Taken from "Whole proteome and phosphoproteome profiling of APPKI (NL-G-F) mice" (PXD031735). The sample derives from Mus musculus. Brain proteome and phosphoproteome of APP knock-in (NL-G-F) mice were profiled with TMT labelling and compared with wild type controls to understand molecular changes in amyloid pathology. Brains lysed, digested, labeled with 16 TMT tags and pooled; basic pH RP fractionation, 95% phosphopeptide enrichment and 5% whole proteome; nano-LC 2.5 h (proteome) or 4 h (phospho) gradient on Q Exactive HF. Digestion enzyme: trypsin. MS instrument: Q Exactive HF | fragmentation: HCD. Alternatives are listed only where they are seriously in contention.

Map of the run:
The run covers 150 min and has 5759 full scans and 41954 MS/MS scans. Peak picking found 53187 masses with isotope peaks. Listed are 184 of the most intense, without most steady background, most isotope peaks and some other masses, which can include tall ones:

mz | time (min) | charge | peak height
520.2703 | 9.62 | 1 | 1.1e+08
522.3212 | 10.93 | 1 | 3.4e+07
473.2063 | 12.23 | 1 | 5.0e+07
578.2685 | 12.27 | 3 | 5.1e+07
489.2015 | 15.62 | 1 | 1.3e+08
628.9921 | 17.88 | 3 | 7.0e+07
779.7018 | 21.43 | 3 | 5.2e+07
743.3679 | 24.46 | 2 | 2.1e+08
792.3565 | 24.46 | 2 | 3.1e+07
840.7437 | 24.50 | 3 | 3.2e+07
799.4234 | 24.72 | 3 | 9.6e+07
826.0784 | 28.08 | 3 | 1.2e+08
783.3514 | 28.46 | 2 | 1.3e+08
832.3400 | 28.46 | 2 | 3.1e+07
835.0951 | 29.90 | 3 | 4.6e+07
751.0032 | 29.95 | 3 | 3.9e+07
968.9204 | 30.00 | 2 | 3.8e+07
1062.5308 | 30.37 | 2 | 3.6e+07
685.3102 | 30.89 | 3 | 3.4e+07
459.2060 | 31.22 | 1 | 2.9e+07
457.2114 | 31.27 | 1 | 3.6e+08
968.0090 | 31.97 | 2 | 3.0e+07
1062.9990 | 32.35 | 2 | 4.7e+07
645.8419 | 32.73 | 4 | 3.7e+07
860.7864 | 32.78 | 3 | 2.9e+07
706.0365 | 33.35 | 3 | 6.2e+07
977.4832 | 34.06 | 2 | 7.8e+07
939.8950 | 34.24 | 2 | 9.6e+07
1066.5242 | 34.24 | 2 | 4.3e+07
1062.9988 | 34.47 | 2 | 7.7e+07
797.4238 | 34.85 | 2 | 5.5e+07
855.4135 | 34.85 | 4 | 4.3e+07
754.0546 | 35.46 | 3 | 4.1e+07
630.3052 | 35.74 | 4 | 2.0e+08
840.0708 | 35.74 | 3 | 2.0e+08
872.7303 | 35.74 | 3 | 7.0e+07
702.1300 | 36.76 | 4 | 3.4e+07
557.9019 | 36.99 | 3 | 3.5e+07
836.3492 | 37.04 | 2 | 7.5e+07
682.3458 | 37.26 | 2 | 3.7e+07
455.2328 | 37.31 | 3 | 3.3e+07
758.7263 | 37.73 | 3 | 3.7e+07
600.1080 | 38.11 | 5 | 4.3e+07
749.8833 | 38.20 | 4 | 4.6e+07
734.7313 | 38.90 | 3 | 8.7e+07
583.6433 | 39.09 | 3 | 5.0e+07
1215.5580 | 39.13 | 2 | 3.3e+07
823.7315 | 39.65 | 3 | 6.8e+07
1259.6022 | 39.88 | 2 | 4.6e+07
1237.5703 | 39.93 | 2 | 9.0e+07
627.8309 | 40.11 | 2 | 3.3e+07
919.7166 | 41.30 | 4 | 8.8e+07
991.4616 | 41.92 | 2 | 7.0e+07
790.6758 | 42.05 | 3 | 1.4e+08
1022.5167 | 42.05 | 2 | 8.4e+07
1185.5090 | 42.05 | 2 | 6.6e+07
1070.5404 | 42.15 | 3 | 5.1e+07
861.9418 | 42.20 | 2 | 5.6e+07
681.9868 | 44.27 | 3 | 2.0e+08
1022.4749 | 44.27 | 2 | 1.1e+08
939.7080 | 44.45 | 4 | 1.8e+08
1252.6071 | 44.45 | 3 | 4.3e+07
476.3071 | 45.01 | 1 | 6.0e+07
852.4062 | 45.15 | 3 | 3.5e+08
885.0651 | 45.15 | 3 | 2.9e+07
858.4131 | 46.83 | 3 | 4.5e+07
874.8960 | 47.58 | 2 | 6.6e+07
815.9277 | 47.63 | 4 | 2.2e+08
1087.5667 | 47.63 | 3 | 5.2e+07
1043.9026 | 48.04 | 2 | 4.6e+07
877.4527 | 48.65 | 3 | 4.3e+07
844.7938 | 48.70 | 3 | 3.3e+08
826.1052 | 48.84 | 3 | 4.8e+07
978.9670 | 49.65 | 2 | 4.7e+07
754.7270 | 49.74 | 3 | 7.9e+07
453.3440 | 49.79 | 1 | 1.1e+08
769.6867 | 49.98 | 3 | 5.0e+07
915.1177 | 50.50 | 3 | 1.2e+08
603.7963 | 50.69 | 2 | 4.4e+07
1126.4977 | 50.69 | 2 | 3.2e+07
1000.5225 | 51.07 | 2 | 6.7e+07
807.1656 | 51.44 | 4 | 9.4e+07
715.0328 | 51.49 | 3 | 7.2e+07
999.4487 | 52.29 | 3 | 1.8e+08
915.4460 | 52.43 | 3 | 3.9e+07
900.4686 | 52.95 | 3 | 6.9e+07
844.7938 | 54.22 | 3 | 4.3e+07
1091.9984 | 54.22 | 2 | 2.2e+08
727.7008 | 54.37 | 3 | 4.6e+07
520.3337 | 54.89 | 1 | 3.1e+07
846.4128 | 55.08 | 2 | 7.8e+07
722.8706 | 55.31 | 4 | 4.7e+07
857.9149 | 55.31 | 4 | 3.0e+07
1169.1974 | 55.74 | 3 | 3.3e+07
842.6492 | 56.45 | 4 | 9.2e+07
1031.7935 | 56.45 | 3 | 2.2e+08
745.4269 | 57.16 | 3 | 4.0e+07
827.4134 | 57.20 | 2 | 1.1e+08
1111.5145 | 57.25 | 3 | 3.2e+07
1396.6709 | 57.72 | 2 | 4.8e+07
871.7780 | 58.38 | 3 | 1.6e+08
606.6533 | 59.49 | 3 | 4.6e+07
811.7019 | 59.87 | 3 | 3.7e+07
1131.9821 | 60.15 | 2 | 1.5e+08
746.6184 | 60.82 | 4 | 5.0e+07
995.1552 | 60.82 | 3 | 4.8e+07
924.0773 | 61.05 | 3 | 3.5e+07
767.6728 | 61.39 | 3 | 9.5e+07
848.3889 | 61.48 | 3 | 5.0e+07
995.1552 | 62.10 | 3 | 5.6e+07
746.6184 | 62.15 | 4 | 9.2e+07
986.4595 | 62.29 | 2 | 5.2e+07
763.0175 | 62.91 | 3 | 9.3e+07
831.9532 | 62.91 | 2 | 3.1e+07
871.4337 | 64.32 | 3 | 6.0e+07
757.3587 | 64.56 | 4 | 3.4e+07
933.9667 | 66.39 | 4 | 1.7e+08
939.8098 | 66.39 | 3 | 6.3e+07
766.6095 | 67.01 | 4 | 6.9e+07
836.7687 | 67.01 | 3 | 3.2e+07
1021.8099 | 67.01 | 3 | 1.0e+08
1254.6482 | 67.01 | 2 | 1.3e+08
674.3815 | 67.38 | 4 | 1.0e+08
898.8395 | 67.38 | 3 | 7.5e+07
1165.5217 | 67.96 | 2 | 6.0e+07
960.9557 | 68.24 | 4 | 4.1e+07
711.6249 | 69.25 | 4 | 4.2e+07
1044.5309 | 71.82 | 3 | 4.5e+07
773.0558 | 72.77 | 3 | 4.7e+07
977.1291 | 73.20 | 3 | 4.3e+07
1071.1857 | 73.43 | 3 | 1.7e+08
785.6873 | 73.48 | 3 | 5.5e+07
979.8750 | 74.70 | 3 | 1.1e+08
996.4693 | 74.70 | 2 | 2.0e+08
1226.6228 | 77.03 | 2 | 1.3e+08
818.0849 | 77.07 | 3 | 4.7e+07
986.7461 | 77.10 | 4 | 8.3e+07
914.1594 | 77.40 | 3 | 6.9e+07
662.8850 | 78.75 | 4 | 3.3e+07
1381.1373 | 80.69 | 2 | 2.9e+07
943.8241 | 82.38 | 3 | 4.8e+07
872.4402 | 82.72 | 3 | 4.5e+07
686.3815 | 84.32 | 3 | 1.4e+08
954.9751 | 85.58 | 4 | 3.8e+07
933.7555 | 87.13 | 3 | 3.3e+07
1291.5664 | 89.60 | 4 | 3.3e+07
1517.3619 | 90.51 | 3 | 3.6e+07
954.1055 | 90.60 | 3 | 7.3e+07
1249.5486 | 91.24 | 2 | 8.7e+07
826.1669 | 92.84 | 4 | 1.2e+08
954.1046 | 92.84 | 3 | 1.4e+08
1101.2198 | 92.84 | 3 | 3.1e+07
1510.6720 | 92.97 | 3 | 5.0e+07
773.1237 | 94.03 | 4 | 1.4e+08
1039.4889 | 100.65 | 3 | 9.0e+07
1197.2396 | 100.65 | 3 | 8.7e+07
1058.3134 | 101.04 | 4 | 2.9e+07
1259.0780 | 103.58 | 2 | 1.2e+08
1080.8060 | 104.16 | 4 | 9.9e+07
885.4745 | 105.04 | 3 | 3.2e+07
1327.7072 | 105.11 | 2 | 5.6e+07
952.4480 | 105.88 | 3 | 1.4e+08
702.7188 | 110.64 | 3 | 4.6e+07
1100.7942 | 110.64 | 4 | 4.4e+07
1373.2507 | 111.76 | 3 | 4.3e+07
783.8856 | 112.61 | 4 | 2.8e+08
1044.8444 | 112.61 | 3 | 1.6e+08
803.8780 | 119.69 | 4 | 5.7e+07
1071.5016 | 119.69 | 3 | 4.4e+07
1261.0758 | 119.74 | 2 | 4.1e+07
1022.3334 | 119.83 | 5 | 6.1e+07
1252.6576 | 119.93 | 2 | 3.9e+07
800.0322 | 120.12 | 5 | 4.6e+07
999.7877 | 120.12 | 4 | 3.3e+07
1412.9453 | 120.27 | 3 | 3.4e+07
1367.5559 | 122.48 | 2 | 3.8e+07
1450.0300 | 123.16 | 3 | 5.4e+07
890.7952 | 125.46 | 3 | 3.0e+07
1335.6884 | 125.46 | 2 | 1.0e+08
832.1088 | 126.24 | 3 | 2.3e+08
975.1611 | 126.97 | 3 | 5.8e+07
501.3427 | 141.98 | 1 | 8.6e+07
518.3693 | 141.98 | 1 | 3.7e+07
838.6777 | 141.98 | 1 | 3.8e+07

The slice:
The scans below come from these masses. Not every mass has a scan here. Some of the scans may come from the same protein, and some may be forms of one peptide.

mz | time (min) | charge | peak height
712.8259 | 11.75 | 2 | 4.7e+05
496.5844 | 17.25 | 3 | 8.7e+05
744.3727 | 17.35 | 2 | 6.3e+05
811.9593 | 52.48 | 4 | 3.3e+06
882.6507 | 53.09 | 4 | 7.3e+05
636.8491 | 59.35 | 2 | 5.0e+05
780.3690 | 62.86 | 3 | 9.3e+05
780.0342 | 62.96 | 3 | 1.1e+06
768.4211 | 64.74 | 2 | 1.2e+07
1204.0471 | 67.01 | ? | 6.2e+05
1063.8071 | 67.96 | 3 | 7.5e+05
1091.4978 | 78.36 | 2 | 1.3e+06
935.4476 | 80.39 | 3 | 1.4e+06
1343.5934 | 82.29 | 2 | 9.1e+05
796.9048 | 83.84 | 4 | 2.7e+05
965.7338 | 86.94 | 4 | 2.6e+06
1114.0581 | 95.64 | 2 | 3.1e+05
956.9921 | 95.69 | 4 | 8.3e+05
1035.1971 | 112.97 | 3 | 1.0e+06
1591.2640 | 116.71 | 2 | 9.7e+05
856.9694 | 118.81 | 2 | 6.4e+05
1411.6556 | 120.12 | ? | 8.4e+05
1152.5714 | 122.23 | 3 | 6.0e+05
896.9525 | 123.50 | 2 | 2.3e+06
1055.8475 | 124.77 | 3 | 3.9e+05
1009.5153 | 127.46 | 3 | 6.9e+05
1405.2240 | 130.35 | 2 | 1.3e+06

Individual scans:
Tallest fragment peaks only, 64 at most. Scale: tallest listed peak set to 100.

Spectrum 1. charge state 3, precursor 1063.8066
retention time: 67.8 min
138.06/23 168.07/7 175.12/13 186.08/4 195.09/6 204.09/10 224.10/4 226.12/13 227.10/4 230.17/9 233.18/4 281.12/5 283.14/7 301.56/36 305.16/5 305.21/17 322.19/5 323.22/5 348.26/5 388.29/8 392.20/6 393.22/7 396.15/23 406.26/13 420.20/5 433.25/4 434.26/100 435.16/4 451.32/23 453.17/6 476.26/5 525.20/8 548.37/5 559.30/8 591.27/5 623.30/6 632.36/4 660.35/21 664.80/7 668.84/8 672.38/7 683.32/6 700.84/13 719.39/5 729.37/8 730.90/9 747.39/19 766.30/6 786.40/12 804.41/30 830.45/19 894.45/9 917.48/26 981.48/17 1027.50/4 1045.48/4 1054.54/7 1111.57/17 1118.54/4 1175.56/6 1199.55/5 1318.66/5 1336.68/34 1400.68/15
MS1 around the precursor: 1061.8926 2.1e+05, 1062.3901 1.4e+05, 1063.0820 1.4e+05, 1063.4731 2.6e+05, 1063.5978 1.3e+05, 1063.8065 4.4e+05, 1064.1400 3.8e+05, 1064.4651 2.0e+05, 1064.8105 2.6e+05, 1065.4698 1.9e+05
Fragment matches: no assignments
Call: none found

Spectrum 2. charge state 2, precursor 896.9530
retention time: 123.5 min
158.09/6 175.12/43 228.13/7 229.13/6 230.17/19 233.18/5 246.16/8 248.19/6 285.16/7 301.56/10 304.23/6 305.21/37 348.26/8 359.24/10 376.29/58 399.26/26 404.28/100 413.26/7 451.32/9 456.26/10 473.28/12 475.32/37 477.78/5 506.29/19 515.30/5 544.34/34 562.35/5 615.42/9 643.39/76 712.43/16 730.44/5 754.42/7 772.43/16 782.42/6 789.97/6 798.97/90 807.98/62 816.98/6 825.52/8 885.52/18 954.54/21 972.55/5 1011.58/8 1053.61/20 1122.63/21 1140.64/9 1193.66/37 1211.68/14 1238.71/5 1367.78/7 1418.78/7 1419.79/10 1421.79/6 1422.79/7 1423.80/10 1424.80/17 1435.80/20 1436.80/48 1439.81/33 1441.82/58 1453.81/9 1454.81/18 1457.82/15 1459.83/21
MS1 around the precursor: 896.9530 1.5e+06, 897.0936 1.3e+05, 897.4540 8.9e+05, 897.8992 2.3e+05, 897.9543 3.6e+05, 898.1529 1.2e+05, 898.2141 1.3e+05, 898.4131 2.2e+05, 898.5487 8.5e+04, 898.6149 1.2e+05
Fragment matches:
158.09 y1-NH3+
175.12 y1+
229.13 y2-NH3+
246.16 y2+
285.16 int. GLN
305.21 cleaved tag
359.24 y3+
376.29 a1+
404.28 b1+
456.26 y4-NH3+
473.28 y4+
475.32 b2+
544.34 b3-H3PO4+
643.39 y6+
754.42 y7-H2O+
772.43 y7+
885.52 y8+
954.54 y9-H3PO4+
1053.61 y10-H3PO4+
Call: (+304.21)-VAS(+79.97)VS(+79.97)LEGLNLAR - firm
From: Liprin-alpha-2 (Ppfia2, Q8BSS9)

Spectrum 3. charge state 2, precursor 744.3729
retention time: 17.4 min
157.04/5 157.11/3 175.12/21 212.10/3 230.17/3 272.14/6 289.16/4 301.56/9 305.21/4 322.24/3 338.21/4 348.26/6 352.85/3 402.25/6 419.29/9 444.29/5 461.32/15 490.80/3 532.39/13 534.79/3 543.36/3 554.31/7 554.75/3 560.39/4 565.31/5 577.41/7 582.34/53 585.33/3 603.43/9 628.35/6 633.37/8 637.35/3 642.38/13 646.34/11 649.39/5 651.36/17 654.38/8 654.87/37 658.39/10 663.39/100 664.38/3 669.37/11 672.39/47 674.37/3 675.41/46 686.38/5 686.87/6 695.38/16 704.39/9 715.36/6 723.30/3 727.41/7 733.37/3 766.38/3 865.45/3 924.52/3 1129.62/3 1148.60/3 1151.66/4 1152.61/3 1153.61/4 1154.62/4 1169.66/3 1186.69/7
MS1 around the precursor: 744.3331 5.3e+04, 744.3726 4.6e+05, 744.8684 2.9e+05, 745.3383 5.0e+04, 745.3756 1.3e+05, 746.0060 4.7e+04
Fragment matches:
157.11 y1-H2O+
175.12 y1+
272.14 y2-NH3+
289.16 y2+
305.21 cleaved tag
402.25 y3+
461.32 b1+
532.39 a2+
543.36 b2-NH3+
560.39 b2+
582.34 y5-CH4SO+
646.34 y5+
658.39 b3-NH3+
675.41 b3+
695.38 precursor-H3PO4++
715.36 y6-H3PO4+
Call: (+304.21)-RVDS(+79.97)PM(+15.99)LNR - firm
From: Serine/threonine-protein kinase BRSK2 (Brsk2, Q69Z98)

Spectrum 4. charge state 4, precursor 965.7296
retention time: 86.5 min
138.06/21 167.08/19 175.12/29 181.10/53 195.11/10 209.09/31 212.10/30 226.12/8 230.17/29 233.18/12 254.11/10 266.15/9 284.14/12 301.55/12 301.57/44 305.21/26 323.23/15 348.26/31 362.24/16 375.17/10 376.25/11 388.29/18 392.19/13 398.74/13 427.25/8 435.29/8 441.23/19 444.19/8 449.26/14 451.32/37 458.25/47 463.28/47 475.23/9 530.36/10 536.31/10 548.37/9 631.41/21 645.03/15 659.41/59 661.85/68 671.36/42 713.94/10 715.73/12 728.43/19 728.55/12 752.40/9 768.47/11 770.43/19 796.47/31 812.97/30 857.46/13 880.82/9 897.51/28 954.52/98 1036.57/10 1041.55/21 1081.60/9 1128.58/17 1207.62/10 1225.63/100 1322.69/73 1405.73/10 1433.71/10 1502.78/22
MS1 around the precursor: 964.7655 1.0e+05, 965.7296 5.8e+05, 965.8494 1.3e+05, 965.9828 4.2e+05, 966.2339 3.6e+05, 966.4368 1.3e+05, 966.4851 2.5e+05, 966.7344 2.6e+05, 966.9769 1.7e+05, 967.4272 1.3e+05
Fragment matches:
175.12 y1+
195.11 int. PP
212.10 int. PN
226.12 int. PAG
284.14 int. PW
305.21 cleaved tag
362.24 b1+
398.74 b5++
435.29 a2+
441.23 y3-NH3+
449.26 b6++
458.25 y3+
463.28 b2+
530.36 int. PK(+304.21)
631.41 a4+
659.41 b4+
661.85 y13++
671.36 y6+
713.94 b8++
768.47 a5+
770.43 y7+
796.47 b5+
812.97 b10-H3PO4++
857.46 y8+
897.51 b6+
954.52 y9+
1041.55 y10+
1081.60 b16-H3PO4++
1128.58 y11+
1207.62 y12-H2O+
1225.63 y12+
1322.69 y13+
1405.73 y14-H3PO4+
1502.78 y15-H3PO4+
Call: (+304.21)-GTPVHTPK(+304.21)ES(+79.97)PAGTPNPT(+79.97)PPSSPSVGGVPWR - good
From: Serine/threonine-protein kinase BRSK2 (Brsk2, Q69Z98)

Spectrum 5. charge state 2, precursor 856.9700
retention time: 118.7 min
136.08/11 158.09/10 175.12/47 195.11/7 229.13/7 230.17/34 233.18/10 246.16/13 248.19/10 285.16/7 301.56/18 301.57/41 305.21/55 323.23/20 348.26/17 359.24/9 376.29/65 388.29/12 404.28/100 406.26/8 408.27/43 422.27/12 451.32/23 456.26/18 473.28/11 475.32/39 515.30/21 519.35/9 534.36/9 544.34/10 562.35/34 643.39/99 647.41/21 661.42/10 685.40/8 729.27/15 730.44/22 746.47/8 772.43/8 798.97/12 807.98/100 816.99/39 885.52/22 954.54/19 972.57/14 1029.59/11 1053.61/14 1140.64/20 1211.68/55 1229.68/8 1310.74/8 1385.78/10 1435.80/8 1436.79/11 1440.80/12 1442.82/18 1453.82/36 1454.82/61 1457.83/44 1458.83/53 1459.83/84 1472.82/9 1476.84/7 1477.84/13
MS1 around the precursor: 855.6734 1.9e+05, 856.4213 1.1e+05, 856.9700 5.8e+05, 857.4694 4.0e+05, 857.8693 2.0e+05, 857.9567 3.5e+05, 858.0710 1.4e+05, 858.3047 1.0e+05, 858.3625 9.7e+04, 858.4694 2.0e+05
Against scan 2, the neutral mass is about 79.97 Da lighter. The peaks in common include that scan's b2+, y1+, y2+, y3+, y4+, y6+, y7+ and y8+.
Fragment matches:
158.09 y1-NH3+
175.12 y1+
229.13 y2-NH3+
246.16 y2+
285.16 int. GLN
305.21 cleaved tag
359.24 y3+
376.29 a1+
404.28 b1+
456.26 y4-NH3+
473.28 y4+
475.32 b2+
534.36 a3+
544.34 b3-H2O+
562.35 b3+
643.39 y6+
661.42 b4+
730.44 b5-H3PO4+
772.43 y7+
807.98 precursor-H3PO4++
885.52 y8+
954.54 y9-H3PO4+
972.57 b7-H3PO4+
1029.59 b8-H3PO4+
1053.61 y10-H3PO4+
1140.64 y11-H3PO4+
1211.68 y12-H3PO4+
Call: (+304.21)-VASVS(+79.97)LEGLNLAR - firm
From: Liprin-alpha-2 (Ppfia2, Q8BSS9)

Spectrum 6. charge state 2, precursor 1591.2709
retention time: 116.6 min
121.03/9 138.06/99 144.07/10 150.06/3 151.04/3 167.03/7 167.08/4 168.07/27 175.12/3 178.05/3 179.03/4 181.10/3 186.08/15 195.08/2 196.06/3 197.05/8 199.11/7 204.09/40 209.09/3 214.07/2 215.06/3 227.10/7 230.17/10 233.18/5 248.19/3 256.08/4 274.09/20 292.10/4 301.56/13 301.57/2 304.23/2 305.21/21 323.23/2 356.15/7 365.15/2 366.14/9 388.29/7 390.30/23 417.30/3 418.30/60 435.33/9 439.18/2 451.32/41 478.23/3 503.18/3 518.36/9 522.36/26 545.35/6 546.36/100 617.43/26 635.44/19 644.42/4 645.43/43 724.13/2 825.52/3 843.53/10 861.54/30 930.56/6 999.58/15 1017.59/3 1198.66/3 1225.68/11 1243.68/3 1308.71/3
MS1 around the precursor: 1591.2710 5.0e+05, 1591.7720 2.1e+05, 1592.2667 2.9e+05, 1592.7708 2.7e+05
Fragment matches:
181.10 int. PT-H2O
199.11 int. PT
209.09 int. PE-H2O
227.10 int. PE
305.21 cleaved tag
356.15 int. PEE
390.30 a1+
418.30 b1+
451.32 y1+
503.18 int. PEEM(+15.99)
518.36 a2+
522.36 y2+
546.36 b2+
617.43 a3+
635.44 y3+
645.43 b3+
825.52 b5-H2O+
843.53 b5+
861.54 y5+
930.56 y6-H3PO4+
1017.59 y7-H3PO4+
1198.66 b8+
1243.68 y9-H3PO4+
Call: (+304.21)-LQVPTPEEM(+15.99)SNLT(+79.97)PESS(+79.97)PELAK(+304.21) - tentative; or (+304.21)-LQVPTPEEM(+15.99)S(+79.97)NLTPESS(+79.97)PELAK(+304.21) - speculative
From: Serine/threonine-protein kinase BRSK2 (Brsk2, Q69Z98)

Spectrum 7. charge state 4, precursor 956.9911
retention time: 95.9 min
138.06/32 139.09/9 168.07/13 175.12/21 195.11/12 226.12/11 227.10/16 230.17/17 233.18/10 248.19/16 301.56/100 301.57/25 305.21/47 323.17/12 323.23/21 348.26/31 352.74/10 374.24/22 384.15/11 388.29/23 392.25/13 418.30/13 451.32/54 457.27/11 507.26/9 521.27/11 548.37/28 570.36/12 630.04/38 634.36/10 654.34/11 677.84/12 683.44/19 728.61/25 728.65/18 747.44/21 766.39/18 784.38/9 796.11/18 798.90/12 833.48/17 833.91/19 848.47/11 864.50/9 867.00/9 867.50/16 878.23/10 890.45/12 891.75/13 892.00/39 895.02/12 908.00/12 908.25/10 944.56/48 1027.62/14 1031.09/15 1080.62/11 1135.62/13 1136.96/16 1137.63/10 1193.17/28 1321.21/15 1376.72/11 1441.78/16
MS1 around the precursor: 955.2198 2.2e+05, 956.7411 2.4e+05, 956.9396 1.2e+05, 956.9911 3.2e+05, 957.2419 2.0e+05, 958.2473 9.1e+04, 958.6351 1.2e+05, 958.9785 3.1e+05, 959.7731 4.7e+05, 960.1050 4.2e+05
Fragment matches:
305.21 cleaved tag
352.74 y3++
451.32 y1+
457.27 y5-NH3++
521.27 b2-H3PO4+
548.37 y2+
630.04 y15+++
634.36 b3-H3PO4+
747.44 b4-H3PO4+
895.02 y14++
944.56 y15++
1027.62 y6+
1193.17 y20++
Call: (+304.21)-S(+79.97)M(+15.99)IILQDS(+79.97)APEVGDVPRPAPAATPPERPK(+304.21) via the M+1 peak - good
From: SH3 and multiple ankyrin repeat domains protein 3 (Shank3, Q4ACU6)

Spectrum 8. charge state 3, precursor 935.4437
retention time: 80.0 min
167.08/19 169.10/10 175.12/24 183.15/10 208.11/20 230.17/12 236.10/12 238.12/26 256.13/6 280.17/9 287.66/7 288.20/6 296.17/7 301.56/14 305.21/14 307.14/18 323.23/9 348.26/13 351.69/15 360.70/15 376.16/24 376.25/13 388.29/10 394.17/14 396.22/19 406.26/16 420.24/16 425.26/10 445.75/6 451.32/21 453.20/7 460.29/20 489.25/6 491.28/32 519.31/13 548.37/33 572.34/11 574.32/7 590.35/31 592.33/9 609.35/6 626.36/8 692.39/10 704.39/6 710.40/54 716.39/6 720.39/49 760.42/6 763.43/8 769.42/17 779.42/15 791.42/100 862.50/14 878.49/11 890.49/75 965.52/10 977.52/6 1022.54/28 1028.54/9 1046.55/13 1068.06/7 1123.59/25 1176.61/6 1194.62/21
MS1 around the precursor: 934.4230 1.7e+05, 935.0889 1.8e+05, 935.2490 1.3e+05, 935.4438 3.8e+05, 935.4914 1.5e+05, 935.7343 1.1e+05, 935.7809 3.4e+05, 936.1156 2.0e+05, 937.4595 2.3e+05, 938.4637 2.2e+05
Fragment matches:
169.10 int. PA
175.12 y1+
238.12 int. PAS-H2O
256.13 int. PAS
288.20 y2+
305.21 cleaved tag
348.26 a1+
376.25 b1+
425.26 y3+
491.28 b2+
574.32 b3-H2O+
592.33 b3+
692.39 y6-H2O+
710.40 y6+
720.39 b4+
763.43 a5+
779.42 y7-H3PO4+
791.42 b5+
862.50 a6+
878.49 y8-H3PO4+
890.49 b6+
965.52 y9-H3PO4+
977.52 b7+
1022.54 y10-H3PO4+
1046.55 b8-H3PO4+
1123.59 y11-H3PO4+
1194.62 y12-H3PO4+
Call: (+304.21)-ADTQAVSS(+79.97)PASLATGSVS(+79.97)PSTHLR - fair; or (+304.21)-ADTQAVSSPAS(+79.97)LATGSVS(+79.97)PSTHLR - speculative
From: Ribosomal protein S6 kinase delta-1 (Rps6kc1, Q8BLK9)

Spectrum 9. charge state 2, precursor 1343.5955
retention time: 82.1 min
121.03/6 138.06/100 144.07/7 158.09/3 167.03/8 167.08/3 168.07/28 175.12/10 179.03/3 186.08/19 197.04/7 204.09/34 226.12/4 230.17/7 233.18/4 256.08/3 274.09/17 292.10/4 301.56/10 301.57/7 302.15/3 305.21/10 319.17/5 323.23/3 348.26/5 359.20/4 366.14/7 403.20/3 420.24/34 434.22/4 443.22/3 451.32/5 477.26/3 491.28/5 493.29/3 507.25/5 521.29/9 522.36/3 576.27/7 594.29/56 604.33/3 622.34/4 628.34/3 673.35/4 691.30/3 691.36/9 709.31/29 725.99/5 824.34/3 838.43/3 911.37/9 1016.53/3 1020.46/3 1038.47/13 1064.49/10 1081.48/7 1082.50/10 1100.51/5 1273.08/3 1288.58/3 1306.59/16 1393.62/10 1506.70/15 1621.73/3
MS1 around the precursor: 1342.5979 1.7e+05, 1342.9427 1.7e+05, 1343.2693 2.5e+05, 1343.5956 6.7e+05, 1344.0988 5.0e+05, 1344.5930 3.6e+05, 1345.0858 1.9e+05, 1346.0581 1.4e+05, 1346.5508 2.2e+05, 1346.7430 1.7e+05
Fragment matches:
158.09 y1-NH3+
175.12 y1+
226.12 int. PQ
302.15 y3-NH3+
305.21 cleaved tag
319.17 y3+
403.20 y4-NH3+
420.24 b1+
493.29 a2+
507.25 y5+
521.29 b2+
576.27 y6-H2O+
594.29 y6+
604.33 b3-H2O+
622.34 b3+
691.30 y7-H2O+
691.36 b4-H3PO4+
709.31 y7+
824.34 y8+
838.43 b5-H3PO4+
911.37 y9+
1081.48 y11+
1082.50 b7-H3PO4+
1288.58 y13-H2O+
1306.59 y13+
1393.62 y14+
1506.70 y15+
1621.73 y16+
Call: (+304.21)-DTTS(+79.97)FEDISPQGISDDSSTGSR - good
From: Girdin (Ccdc88a, Q5SNZ0)

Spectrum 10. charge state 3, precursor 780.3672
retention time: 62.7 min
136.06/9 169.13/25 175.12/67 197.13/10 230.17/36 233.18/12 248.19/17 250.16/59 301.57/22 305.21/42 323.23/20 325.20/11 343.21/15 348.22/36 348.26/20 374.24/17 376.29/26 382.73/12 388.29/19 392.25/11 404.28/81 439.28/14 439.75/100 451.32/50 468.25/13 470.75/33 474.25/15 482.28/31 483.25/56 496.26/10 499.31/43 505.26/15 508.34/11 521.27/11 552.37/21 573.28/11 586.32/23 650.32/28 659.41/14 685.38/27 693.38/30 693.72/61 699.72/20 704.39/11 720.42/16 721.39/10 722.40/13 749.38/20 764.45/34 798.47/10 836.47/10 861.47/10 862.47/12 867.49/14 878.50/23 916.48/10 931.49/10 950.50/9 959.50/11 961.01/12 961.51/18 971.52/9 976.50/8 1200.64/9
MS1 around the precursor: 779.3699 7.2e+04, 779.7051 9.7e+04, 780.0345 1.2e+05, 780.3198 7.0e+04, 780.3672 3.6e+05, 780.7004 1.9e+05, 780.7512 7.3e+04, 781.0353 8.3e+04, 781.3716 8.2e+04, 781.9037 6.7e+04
Fragment matches:
175.12 y1+
250.16 y4++
305.21 cleaved tag
325.20 int. PAR
348.22 y6++
382.73 y7-H3PO4++
439.75 y9-H3PO4++
482.28 y4-NH3+
499.31 y4+
521.27 b2-H3PO4+
650.32 b3-H3PO4+
749.38 b4-H3PO4+
764.45 y7-H3PO4+
862.47 b5-H3PO4+
878.50 y9-H3PO4+
Call: (+304.21)-S(+79.97)M(+15.99)EVLSVTDGGS(+79.97)PVPARR via the M+1 peak - tentative
From: Serine/threonine-protein kinase BRSK2 (Brsk2, Q69Z98), if the peptide is right

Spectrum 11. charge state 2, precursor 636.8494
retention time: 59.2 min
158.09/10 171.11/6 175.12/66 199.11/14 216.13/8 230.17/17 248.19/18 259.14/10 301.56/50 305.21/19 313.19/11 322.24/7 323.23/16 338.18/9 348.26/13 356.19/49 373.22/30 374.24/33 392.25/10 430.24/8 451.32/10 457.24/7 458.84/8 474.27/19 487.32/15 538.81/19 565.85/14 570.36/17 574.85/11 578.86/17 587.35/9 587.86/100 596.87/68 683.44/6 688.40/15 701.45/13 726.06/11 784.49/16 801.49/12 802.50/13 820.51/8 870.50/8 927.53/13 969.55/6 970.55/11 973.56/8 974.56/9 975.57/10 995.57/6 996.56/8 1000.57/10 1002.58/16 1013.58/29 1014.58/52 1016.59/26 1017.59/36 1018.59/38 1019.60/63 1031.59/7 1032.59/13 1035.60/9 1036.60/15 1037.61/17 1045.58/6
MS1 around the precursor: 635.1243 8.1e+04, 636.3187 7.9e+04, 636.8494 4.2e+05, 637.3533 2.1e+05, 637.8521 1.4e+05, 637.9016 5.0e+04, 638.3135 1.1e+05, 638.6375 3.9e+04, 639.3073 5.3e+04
Fragment matches:
158.09 y1-NH3+
175.12 y1+
259.14 y2-NH3+
305.21 cleaved tag
356.19 y3-NH3+
373.22 y3+
457.24 y4-NH3+
474.27 y4+
487.32 b2-H3PO4+
587.35 y5+
587.86 precursor-H3PO4++
688.40 y6+
701.45 b4-H3PO4+
801.49 y7+
802.50 b5-H3PO4+
Call: (+304.21)-S(+79.97)LTLTPTR - firm
From: Girdin (Ccdc88a, Q5SNZ0)

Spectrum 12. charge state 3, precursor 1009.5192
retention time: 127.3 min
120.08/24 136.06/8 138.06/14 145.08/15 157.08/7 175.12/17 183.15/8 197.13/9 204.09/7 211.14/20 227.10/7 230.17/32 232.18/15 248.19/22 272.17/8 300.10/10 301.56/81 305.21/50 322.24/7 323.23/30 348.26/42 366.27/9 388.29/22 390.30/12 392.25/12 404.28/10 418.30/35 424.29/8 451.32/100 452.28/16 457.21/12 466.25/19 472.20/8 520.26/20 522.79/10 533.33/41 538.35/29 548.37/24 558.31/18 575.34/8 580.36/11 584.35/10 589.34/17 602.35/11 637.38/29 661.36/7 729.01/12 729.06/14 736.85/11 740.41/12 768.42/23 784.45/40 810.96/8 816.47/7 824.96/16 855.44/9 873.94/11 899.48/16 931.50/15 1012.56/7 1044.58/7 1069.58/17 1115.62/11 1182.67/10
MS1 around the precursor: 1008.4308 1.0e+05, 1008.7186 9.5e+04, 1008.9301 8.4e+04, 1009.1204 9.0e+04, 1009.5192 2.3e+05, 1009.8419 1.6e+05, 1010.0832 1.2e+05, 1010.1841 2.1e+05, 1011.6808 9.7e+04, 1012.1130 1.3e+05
Fragment matches:
120.08 Imm-F
305.21 cleaved tag
390.30 a1+
418.30 b1+
451.32 y1+
533.33 b2+
575.34 b5-H3PO4++
580.36 y2+
602.35 b3-H3PO4+
637.38 y3+
784.45 y4+
873.94 b10-H3PO4++
899.48 y5+
1012.56 y6+
1069.58 y7+
1182.67 y8+
Call: (+304.21)-IDS(+79.97)K(+304.21)DS(+79.97)TSELLGLDFGEK(+304.21) - speculative; or (+304.21)-IDS(+79.97)K(+304.21)DSTS(+79.97)ELLGLDFGEK(+304.21) - speculative; or (+304.21)-IDSK(+304.21)DS(+79.97)TS(+79.97)ELLGLDFGEK(+304.21) - speculative; or (+304.21)-IDS(+79.97)K(+304.21)DST(+79.97)SELLGLDFGEK(+304.21) - speculative
From: Ribosomal protein S6 kinase delta-1 (Rps6kc1, Q8BLK9), if the peptide is right

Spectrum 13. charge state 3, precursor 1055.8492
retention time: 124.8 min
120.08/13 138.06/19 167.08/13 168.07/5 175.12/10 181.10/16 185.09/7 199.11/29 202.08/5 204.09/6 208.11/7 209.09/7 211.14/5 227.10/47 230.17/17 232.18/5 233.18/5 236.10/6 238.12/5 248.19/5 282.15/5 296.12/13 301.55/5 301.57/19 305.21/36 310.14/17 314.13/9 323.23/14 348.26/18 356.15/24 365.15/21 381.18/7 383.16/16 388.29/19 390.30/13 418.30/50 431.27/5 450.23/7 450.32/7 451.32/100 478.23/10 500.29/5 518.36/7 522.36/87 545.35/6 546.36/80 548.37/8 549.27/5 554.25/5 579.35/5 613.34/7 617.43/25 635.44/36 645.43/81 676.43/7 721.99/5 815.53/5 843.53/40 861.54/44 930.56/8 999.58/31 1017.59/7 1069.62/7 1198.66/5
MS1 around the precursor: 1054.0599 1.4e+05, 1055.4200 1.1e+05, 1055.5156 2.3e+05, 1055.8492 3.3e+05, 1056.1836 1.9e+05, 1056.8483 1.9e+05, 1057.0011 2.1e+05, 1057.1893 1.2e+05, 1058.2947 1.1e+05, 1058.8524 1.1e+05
Fragment matches:
181.10 int. PT-H2O
199.11 int. PT
202.08 int. SN
209.09 int. PE-H2O
227.10 int. PE
296.12 int. PES-H2O
305.21 cleaved tag
314.13 int. PES
356.15 int. PEE
390.30 a1+
418.30 b1+
431.27 y5++
451.32 y1+
518.36 a2+
522.36 y2+
546.36 b2+
554.25 int. PTPEE
617.43 a3+
635.44 y3+
645.43 b3+
815.53 a5+
843.53 b5+
861.54 y5+
930.56 y6-H3PO4+
1017.59 y7-H3PO4+
1069.62 b7+
1198.66 b8+
Call: (+304.21)-LQVPTPEEMSNLT(+79.97)PESS(+79.97)PELAK(+304.21) - fair; or (+304.21)-LQVPTPEEMS(+79.97)NLTPESS(+79.97)PELAK(+304.21) - speculative
From: Serine/threonine-protein kinase BRSK2 (Brsk2, Q69Z98)

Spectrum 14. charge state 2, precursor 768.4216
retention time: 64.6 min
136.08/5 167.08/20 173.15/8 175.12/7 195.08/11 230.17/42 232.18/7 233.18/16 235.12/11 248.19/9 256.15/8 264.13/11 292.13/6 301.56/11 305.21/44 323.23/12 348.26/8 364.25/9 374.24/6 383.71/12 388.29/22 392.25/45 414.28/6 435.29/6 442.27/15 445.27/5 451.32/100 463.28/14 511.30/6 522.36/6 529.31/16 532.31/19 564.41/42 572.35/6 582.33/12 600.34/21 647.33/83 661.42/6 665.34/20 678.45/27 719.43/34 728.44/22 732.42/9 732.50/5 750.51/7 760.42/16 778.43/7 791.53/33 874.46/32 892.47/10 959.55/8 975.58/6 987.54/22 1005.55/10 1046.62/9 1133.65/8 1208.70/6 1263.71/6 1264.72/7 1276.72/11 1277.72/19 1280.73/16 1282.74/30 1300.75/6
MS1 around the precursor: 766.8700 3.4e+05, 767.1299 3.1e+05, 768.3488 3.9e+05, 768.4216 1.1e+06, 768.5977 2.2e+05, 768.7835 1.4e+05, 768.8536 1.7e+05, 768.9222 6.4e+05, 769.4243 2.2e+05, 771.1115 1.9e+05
Fragment matches:
305.21 cleaved tag
364.25 a1+
392.25 b1+
435.29 a2+
445.27 b2-H2O+
451.32 y1+
463.28 b2+
532.31 b3-H3PO4+
564.41 y2+
647.33 b4-H3PO4+
661.42 y3-NH3+
678.45 y3+
719.43 precursor-H3PO4++
760.42 b5-H3PO4+
791.53 y4+
874.46 b6-H3PO4+
975.58 y6-H3PO4+
987.54 b7-H3PO4+
1046.62 y7-H3PO4+
Call: (+304.21)-SAS(+79.97)DINLK(+304.21) - firm
From: SH3 and multiple ankyrin repeat domains protein 3 (Shank3, Q4ACU6)

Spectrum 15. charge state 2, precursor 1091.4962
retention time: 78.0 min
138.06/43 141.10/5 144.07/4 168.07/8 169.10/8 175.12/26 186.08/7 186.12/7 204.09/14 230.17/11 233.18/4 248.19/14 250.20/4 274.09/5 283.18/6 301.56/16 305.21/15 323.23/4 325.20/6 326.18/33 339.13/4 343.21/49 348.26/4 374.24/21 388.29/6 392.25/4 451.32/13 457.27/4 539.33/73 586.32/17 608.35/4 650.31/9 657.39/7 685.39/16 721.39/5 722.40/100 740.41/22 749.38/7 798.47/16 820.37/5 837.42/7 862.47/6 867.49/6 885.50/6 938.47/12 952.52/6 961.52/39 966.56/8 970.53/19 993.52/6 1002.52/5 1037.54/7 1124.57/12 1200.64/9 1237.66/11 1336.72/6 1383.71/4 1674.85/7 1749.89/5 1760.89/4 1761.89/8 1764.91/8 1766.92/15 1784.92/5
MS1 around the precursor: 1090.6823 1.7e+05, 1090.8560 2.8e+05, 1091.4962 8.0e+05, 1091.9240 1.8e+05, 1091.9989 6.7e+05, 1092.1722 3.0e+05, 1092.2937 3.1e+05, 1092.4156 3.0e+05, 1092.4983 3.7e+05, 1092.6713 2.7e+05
Fragment matches:
141.10 int. PA-CO
169.10 int. PA
175.12 y1+
305.21 cleaved tag
325.20 y3-H2O+
326.18 y3-NH3+
343.21 y3+
539.33 y5+
608.35 y6-H3PO4+
650.31 b3-H3PO4+
722.40 y8-H3PO4+
749.38 b4-H3PO4+
820.37 y8+
837.42 y9-H3PO4+
862.47 b5-H3PO4+
938.47 y10-H3PO4+
1037.54 y11-H3PO4+
1124.57 y12-H3PO4+
1237.66 y13-H3PO4+
1336.72 y14-H3PO4+
Call: (+304.21)-S(+79.97)M(+15.99)EVLSVTDGGS(+79.97)PVPAR - firm
From: Serine/threonine-protein kinase BRSK2 (Brsk2, Q69Z98)

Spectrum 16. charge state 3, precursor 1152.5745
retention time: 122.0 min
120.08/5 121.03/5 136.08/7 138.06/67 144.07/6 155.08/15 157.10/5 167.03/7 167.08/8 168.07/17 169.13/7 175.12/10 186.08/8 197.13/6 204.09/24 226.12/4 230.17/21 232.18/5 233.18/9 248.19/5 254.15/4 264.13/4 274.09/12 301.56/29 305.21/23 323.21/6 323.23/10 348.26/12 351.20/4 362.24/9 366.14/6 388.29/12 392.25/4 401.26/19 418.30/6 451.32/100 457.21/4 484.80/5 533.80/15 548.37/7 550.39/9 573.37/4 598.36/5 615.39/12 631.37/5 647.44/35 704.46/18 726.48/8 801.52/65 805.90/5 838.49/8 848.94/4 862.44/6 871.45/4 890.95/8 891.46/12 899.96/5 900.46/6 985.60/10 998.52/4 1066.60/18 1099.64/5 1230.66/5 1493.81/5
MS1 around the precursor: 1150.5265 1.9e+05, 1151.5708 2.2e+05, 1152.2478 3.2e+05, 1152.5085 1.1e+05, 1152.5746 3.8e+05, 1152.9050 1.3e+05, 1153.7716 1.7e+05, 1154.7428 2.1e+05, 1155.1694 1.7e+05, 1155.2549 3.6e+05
Fragment matches:
120.08 Imm-F
136.08 Imm-Y
155.08 int. PG
169.13 int. PV-CO
197.13 int. PV
254.15 int. GPV
305.21 cleaved tag
351.20 int. PGPV
362.24 b1+
401.26 y5++
451.32 y1+
533.80 b8-H3PO4++
550.39 y2+
598.36 b3-NH3+
615.39 b3+
647.44 y3+
704.46 y4+
801.52 y5+
838.49 b6-H3PO4+
985.60 y7+
1066.60 b8-H3PO4+
1099.64 y9+
Call: (+304.21)-GPRPGS(+79.97)LDYSSGEGLGLT(+79.97)FGGPSPGPVK(+304.21) via the M+1 peak - tentative; or (+304.21)-GPRPGS(+79.97)LDYSS(+79.97)GEGLGLTFGGPSPGPVK(+304.21) via the M+1 peak - speculative; or (+304.21)-GPRPGS(+79.97)LDYS(+79.97)SGEGLGLTFGGPSPGPVK(+304.21) via the M+1 peak - speculative; or (+304.21)-GPRPGS(+79.97)LDY(+79.97)SSGEGLGLTFGGPSPGPVK(+304.21) via the M+1 peak - speculative
From: SH3 and multiple ankyrin repeat domains protein 3 (Shank3, Q4ACU6)

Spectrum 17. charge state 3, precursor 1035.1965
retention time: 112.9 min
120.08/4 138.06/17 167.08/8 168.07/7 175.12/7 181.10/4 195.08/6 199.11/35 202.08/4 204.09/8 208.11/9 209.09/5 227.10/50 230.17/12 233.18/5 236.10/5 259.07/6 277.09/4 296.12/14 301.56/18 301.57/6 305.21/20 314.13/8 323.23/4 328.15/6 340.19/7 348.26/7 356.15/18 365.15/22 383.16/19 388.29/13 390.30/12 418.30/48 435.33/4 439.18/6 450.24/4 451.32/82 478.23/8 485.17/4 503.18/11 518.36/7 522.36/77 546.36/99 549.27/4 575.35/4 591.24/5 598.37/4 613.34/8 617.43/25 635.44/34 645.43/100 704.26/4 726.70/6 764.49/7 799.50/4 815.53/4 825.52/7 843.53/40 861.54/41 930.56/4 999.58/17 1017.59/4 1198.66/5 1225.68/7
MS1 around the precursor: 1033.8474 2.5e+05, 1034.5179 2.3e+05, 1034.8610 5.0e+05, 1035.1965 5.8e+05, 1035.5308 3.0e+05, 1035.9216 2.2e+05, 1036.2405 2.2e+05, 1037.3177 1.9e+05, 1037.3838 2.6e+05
Fragment matches:
181.10 int. PT-H2O
199.11 int. PT
202.08 int. SN
209.09 int. PE-H2O
227.10 int. PE
259.07 int. EM(+15.99)-H2O
277.09 int. EM(+15.99)
296.12 int. PES-H2O
305.21 cleaved tag
314.13 int. PES
328.15 int. TPE
340.19 int. PEL
356.15 int. PEE
390.30 a1+
418.30 b1+
451.32 y1+
503.18 int. PEEM(+15.99)
518.36 a2+
522.36 y2+
546.36 b2+
617.43 a3+
635.44 y3+
645.43 b3+
704.26 int. PEEM(+15.99)SN
764.49 y4+
815.53 a5+
825.52 b5-H2O+
843.53 b5+
861.54 y5+
930.56 y6-H3PO4+
1017.59 y7-H3PO4+
1198.66 b8+
Call: (+304.21)-LQVPTPEEM(+15.99)SNLTPESS(+79.97)PELAK(+304.21) via the M+2 peak - good; or (+304.21)-LQVPTPEEM(+15.99)SNLTPES(+79.97)SPELAK(+304.21) via the M+2 peak - speculative
From: Serine/threonine-protein kinase BRSK2 (Brsk2, Q69Z98)

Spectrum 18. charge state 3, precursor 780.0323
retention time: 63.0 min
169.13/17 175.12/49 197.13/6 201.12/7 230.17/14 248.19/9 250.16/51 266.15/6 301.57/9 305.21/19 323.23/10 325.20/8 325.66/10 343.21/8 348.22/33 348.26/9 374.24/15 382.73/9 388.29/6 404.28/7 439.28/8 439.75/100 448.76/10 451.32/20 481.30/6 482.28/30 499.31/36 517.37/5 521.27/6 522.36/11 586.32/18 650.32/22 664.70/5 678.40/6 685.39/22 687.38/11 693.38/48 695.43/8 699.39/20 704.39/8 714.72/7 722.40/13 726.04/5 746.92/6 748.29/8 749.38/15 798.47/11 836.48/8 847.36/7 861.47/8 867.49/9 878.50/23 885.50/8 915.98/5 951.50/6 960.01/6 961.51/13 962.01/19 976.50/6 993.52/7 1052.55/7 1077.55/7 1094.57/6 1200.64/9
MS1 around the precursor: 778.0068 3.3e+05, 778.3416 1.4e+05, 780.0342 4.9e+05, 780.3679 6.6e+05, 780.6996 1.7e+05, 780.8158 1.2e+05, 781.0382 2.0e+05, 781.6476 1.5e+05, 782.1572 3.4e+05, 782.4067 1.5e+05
Relative to scan 15, this peptide measures about 156.10 Da heavier. The peaks in common include scan 15's y1+. Moved by the same mass: that scan's y3+ to 499.31 (y4+ here), y5+ to 695.43 (y6+ here).
Fragment matches:
169.13 int. PV-CO
175.12 y1+
197.13 int. PV
201.12 int. LS
250.16 y4++
305.21 cleaved tag
325.20 int. PAR
348.22 y6++
382.73 y7-H3PO4++
439.75 y9-H3PO4++
481.30 y4-H2O+
482.28 y4-NH3+
499.31 y4+
521.27 b2-H3PO4+
650.32 b3-H3PO4+
678.40 y6-NH3+
695.43 y6+
746.92 y15-H3PO4++
748.29 b3+
749.38 b4-H3PO4+
847.36 b4+
878.50 y9-H3PO4+
993.52 y10-H3PO4+
1094.57 y11-H3PO4+
Call: (+304.21)-S(+79.97)M(+15.99)EVLSVTDGGS(+79.97)PVPARR - firm
From: Serine/threonine-protein kinase BRSK2 (Brsk2, Q69Z98)

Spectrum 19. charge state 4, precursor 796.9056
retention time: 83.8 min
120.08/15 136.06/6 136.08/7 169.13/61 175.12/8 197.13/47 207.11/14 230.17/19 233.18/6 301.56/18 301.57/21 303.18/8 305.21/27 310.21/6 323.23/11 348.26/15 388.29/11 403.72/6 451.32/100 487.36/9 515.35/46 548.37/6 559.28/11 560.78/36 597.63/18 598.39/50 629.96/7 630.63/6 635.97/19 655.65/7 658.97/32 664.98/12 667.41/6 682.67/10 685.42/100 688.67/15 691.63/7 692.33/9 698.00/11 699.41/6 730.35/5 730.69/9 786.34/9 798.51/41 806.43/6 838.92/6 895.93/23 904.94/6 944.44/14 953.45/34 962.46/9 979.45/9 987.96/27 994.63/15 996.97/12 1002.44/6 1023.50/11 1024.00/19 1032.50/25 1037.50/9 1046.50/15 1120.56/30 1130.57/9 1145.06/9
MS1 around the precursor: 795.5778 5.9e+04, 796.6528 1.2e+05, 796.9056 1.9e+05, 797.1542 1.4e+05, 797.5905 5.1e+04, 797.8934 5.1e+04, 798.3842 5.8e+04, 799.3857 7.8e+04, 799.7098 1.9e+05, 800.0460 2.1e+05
Fragment matches:
120.08 Imm-F
169.13 int. VP-CO
197.13 int. VP
305.21 cleaved tag
310.21 int. PVI
403.72 b4++
451.32 y1+
560.78 b7++
598.39 y2+
667.41 y3-H2O+
685.42 y3+
798.51 y4+
806.43 b4+
895.93 b14-H3PO4++
953.45 b15-H3PO4++
994.63 y6+
996.97 b16-H3PO4++
1002.44 b15++
1046.50 b17-H3PO4++
1120.56 b7+
1145.06 y18-H2O++
Call: (+304.21)-RESEAQDSVS(+79.97)RGSDDSVPVISFK(+304.21) via the M+1 peak - speculative; or (+304.21)-RESEAQDSVSRGS(+79.97)DDSVPVISFK(+304.21) via the M+1 peak - speculative; or (+304.21)-RESEAQDS(+79.97)VSRGSDDSVPVISFK(+304.21) via the M+1 peak - speculative
From: Ribosomal protein S6 kinase delta-1 (Rps6kc1, Q8BLK9)

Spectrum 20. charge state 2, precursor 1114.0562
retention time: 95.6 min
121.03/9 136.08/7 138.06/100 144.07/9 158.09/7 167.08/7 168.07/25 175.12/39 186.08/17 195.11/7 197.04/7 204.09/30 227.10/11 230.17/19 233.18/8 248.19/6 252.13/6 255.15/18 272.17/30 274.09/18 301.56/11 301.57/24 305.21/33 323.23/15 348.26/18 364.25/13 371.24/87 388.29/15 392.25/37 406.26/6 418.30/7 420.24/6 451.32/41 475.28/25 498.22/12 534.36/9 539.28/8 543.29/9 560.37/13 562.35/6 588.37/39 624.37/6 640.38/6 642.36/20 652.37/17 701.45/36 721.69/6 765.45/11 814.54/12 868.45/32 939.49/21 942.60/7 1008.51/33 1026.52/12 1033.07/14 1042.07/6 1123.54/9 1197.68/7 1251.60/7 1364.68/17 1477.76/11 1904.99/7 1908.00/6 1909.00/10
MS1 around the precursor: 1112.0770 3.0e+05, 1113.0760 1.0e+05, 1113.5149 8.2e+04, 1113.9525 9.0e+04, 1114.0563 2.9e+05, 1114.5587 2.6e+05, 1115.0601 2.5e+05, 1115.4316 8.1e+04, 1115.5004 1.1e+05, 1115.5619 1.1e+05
Fragment matches:
158.09 y1-NH3+
175.12 y1+
255.15 y2-NH3+
272.17 y2+
305.21 cleaved tag
364.25 a1+
371.24 y3+
392.25 b1+
475.28 b2-CH4SO+
498.22 int. PEVGD
539.28 b2+
543.29 y5+
588.37 b3-CH4SO+
624.37 a3+
642.36 y6+
652.37 b3+
701.45 b4-CH4SO+
765.45 b4+
814.54 b5-CH4SO+
868.45 y8+
939.49 y9+
942.60 b6-CH4SO+
1008.51 y10-H3PO4+
1123.54 y11-H3PO4+
1251.60 y12-H3PO4+
1364.68 y13-H3PO4+
1477.76 y14-H3PO4+
Call: (+304.21)-SM(+15.99)IILQDS(+79.97)APEVGDVPR - firm
From: SH3 and multiple ankyrin repeat domains protein 3 (Shank3, Q4ACU6)

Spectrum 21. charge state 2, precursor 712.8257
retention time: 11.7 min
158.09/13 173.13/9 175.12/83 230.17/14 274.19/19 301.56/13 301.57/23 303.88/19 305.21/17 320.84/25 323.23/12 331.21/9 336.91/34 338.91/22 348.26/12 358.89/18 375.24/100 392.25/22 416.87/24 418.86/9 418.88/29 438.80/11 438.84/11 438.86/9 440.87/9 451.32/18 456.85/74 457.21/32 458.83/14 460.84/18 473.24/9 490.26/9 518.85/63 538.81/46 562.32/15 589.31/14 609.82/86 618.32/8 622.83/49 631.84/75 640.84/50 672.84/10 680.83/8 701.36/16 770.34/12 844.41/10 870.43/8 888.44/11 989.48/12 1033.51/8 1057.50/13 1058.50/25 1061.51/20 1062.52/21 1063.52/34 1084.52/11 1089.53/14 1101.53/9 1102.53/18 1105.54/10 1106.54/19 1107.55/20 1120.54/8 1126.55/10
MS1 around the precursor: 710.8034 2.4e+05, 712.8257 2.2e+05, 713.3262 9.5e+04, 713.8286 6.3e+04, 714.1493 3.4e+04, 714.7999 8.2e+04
Fragment matches:
158.09 y1-NH3+
175.12 y1+
274.19 y2+
305.21 cleaved tag
375.24 y3+
392.25 b1+
473.24 y4-NH3+
490.26 y4+
562.32 b3-H3PO4+
618.32 y5+
680.83 precursor-CH4SO++
701.36 y6-CH4SO+
Call: (+304.21)-STS(+79.97)M(+15.99)QDTVR - tentative; or (+304.21)-ST(+79.97)SM(+15.99)QDTVR - tentative
From: SH3 and multiple ankyrin repeat domains protein 3 (Shank3, Q4ACU6)

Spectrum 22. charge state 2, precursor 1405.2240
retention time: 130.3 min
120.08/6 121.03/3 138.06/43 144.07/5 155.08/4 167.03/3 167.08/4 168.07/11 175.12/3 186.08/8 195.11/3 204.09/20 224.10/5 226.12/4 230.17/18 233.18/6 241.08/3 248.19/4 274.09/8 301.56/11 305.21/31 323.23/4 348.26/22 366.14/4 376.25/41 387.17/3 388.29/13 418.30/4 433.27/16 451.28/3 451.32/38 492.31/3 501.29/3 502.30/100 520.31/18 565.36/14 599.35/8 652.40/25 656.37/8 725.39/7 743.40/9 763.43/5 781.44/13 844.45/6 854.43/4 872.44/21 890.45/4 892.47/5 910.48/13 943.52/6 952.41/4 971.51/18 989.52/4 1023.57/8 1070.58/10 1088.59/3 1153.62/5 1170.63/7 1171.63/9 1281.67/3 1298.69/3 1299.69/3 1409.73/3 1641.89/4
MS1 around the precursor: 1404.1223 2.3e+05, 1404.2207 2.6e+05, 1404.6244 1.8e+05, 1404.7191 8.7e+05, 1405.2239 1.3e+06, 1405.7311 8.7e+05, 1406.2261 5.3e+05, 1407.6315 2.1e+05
Fragment matches:
120.08 Imm-F
155.08 int. PG
305.21 cleaved tag
348.26 a1+
376.25 b1+
433.27 b2+
451.32 y1+
502.30 b3-H3PO4+
565.36 y2+
599.35 b4-H3PO4+
652.40 y3+
656.37 b5-H3PO4+
743.40 b6-H3PO4+
763.43 y4-H2O+
781.44 y4+
872.44 b7-H3PO4+
892.47 y5-H2O+
910.48 y5+
952.41 b7-H2O+
971.51 b8-H3PO4+
1023.57 y6+
1070.58 b9-H3PO4+
1170.63 y7+
1171.63 b10-H3PO4+
1281.67 y8-NH3+
1298.69 y8+
1299.69 y8+ M+1
1409.73 y9-NH3+
Call: (+304.21)-AGS(+79.97)PGSEVVTLQQFLEESNK(+304.21) via the M+1 peak - good; or (+304.21)-AGSPGSEVVT(+79.97)LQQFLEESNK(+304.21) via the M+1 peak - speculative; or (+304.21)-AGSPGS(+79.97)EVVTLQQFLEESNK(+304.21) via the M+1 peak - speculative
From: Girdin (Ccdc88a, Q5SNZ0)

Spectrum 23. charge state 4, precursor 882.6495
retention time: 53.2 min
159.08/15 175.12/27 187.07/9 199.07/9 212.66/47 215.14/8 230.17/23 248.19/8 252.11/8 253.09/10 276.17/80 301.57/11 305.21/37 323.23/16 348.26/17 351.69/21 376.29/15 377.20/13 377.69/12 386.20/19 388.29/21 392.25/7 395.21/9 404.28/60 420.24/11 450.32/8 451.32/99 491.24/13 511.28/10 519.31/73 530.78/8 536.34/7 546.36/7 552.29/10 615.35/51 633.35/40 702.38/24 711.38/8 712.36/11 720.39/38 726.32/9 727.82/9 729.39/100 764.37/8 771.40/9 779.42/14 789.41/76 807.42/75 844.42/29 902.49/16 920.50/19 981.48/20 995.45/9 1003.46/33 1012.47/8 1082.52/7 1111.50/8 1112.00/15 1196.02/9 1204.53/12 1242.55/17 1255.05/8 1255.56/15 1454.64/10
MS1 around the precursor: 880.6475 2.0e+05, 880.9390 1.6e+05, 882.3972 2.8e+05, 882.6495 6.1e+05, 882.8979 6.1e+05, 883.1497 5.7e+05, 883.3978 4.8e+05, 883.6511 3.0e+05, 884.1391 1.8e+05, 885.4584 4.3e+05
Fragment matches:
159.08 int. TG
175.12 y1+
187.07 int. GE
215.14 int. LT
253.09 int. HD
276.17 y2+
305.21 cleaved tag
376.29 a1+
404.28 b1+
491.24 y8++
519.31 b2+
615.35 y5+
633.35 b3+
702.38 b4-H2O+
711.38 y6-H2O+
712.36 y6-NH3+
720.39 b4+
727.82 y12++
729.39 y6+
779.42 a5+
789.41 b5-H2O+
807.42 b5+
844.42 y7+
902.49 b6-H2O+
920.50 b6+
981.48 y8+
1003.46 y17-H3PO4++
1082.52 y9+
1111.50 y19-H3PO4++
1112.00 y19-H3PO4++ M+1
1204.53 y21-H3PO4++
1242.55 y10+
1255.05 y22-H3PO4++
1255.56 y22-H3PO4++ M+1
1454.64 y12+
Call: (+304.21)-VDNSSLTGESEPQTRS(+79.97)PDC(+57.02)THDNPLETR via the M+1 peak - good

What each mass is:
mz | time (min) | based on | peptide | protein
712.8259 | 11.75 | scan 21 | (+304.21)-STS(+79.97)M(+15.99)QDTVR (site uncertain) | Shank3
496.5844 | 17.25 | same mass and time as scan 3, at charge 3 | (+304.21)-RVDS(+79.97)PM(+15.99)LNR | Brsk2
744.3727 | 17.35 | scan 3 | (+304.21)-RVDS(+79.97)PM(+15.99)LNR | Brsk2
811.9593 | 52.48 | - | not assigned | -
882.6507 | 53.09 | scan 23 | (+304.21)-VDNSSLTGESEPQTRS(+79.97)PDC(+57.02)THDNPLETR via the M+1 peak | -
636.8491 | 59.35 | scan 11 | (+304.21)-S(+79.97)LTLTPTR | Ccdc88a
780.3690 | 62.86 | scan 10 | (+304.21)-S(+79.97)M(+15.99)EVLSVTDGGS(+79.97)PVPARR via the M+1 peak (uncertain) | Brsk2, if the peptide is right
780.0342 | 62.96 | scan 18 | (+304.21)-S(+79.97)M(+15.99)EVLSVTDGGS(+79.97)PVPARR | Brsk2
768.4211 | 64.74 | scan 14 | (+304.21)-SAS(+79.97)DINLK(+304.21) | Shank3
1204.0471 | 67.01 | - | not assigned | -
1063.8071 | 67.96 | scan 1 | not assigned | -
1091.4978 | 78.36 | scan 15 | (+304.21)-S(+79.97)M(+15.99)EVLSVTDGGS(+79.97)PVPAR | Brsk2
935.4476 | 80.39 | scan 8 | (+304.21)-ADTQAVSS(+79.97)PASLATGSVS(+79.97)PSTHLR (site uncertain) | Rps6kc1
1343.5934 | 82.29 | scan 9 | (+304.21)-DTTS(+79.97)FEDISPQGISDDSSTGSR | Ccdc88a
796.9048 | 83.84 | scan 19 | (+304.21)-RESEAQDSVS(+79.97)RGSDDSVPVISFK(+304.21) via the M+1 peak (site uncertain) | Rps6kc1
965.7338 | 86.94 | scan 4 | (+304.21)-GTPVHTPK(+304.21)ES(+79.97)PAGTPNPT(+79.97)PPSSPSVGGVPWR | Brsk2
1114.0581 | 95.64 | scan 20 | (+304.21)-SM(+15.99)IILQDS(+79.97)APEVGDVPR | Shank3
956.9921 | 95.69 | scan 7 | (+304.21)-S(+79.97)M(+15.99)IILQDS(+79.97)APEVGDVPRPAPAATPPERPK(+304.21) via the M+1 peak | Shank3
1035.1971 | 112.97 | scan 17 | (+304.21)-LQVPTPEEM(+15.99)SNLTPESS(+79.97)PELAK(+304.21) via the M+2 peak (site uncertain) | Brsk2
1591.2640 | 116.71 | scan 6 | (+304.21)-LQVPTPEEM(+15.99)SNLT(+79.97)PESS(+79.97)PELAK(+304.21) (site uncertain) | Brsk2
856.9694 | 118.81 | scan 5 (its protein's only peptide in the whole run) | (+304.21)-VASVS(+79.97)LEGLNLAR | Ppfia2 (rests on one peptide)
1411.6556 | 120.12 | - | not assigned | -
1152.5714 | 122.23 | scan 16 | (+304.21)-GPRPGS(+79.97)LDYSSGEGLGLT(+79.97)FGGPSPGPVK(+304.21) via the M+1 peak (site uncertain) | Shank3
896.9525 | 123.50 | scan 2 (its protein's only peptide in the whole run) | (+304.21)-VAS(+79.97)VS(+79.97)LEGLNLAR | Ppfia2 (rests on one peptide)
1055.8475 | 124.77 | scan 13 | (+304.21)-LQVPTPEEMSNLT(+79.97)PESS(+79.97)PELAK(+304.21) (site uncertain) | Brsk2
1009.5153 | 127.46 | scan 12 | (+304.21)-IDS(+79.97)K(+304.21)DS(+79.97)TSELLGLDFGEK(+304.21) (only a guess) | Rps6kc1, if the peptide is right
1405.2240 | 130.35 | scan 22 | (+304.21)-AGS(+79.97)PGSEVVTLQQFLEESNK(+304.21) via the M+1 peak (site uncertain) | Ccdc88a

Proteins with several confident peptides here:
- Scans 3, 4, 6, 13, 15, 17 and 18: 5 peptides of Serine/threonine-protein kinase BRSK2 (Brsk2, Q69Z98). These scans cover residues 365-373, 383-400, 447-477 and 498-519 of its 735 residues. Scan 10 may belong here too.
- Scans 7, 14, 16, 20 and 21: 5 peptides of SH3 and multiple ankyrin repeat domains protein 3 (Shank3, Q4ACU6). These scans cover residues 373-380, 799-807, 890-918 and 990-1017 of its 1730 residues.
- Scans 8 and 19: 2 peptides of Ribosomal protein S6 kinase delta-1 (Rps6kc1, Q8BLK9). These scans cover residues 541-564 and 646-668 of its 1056 residues. Scan 12 may belong here too.
- Scans 9, 11 and 22: 3 peptides of Girdin (Ccdc88a, Q5SNZ0). These scans cover residues 1417-1424, 1559-1580 and 1675-1694 of its 1873 residues.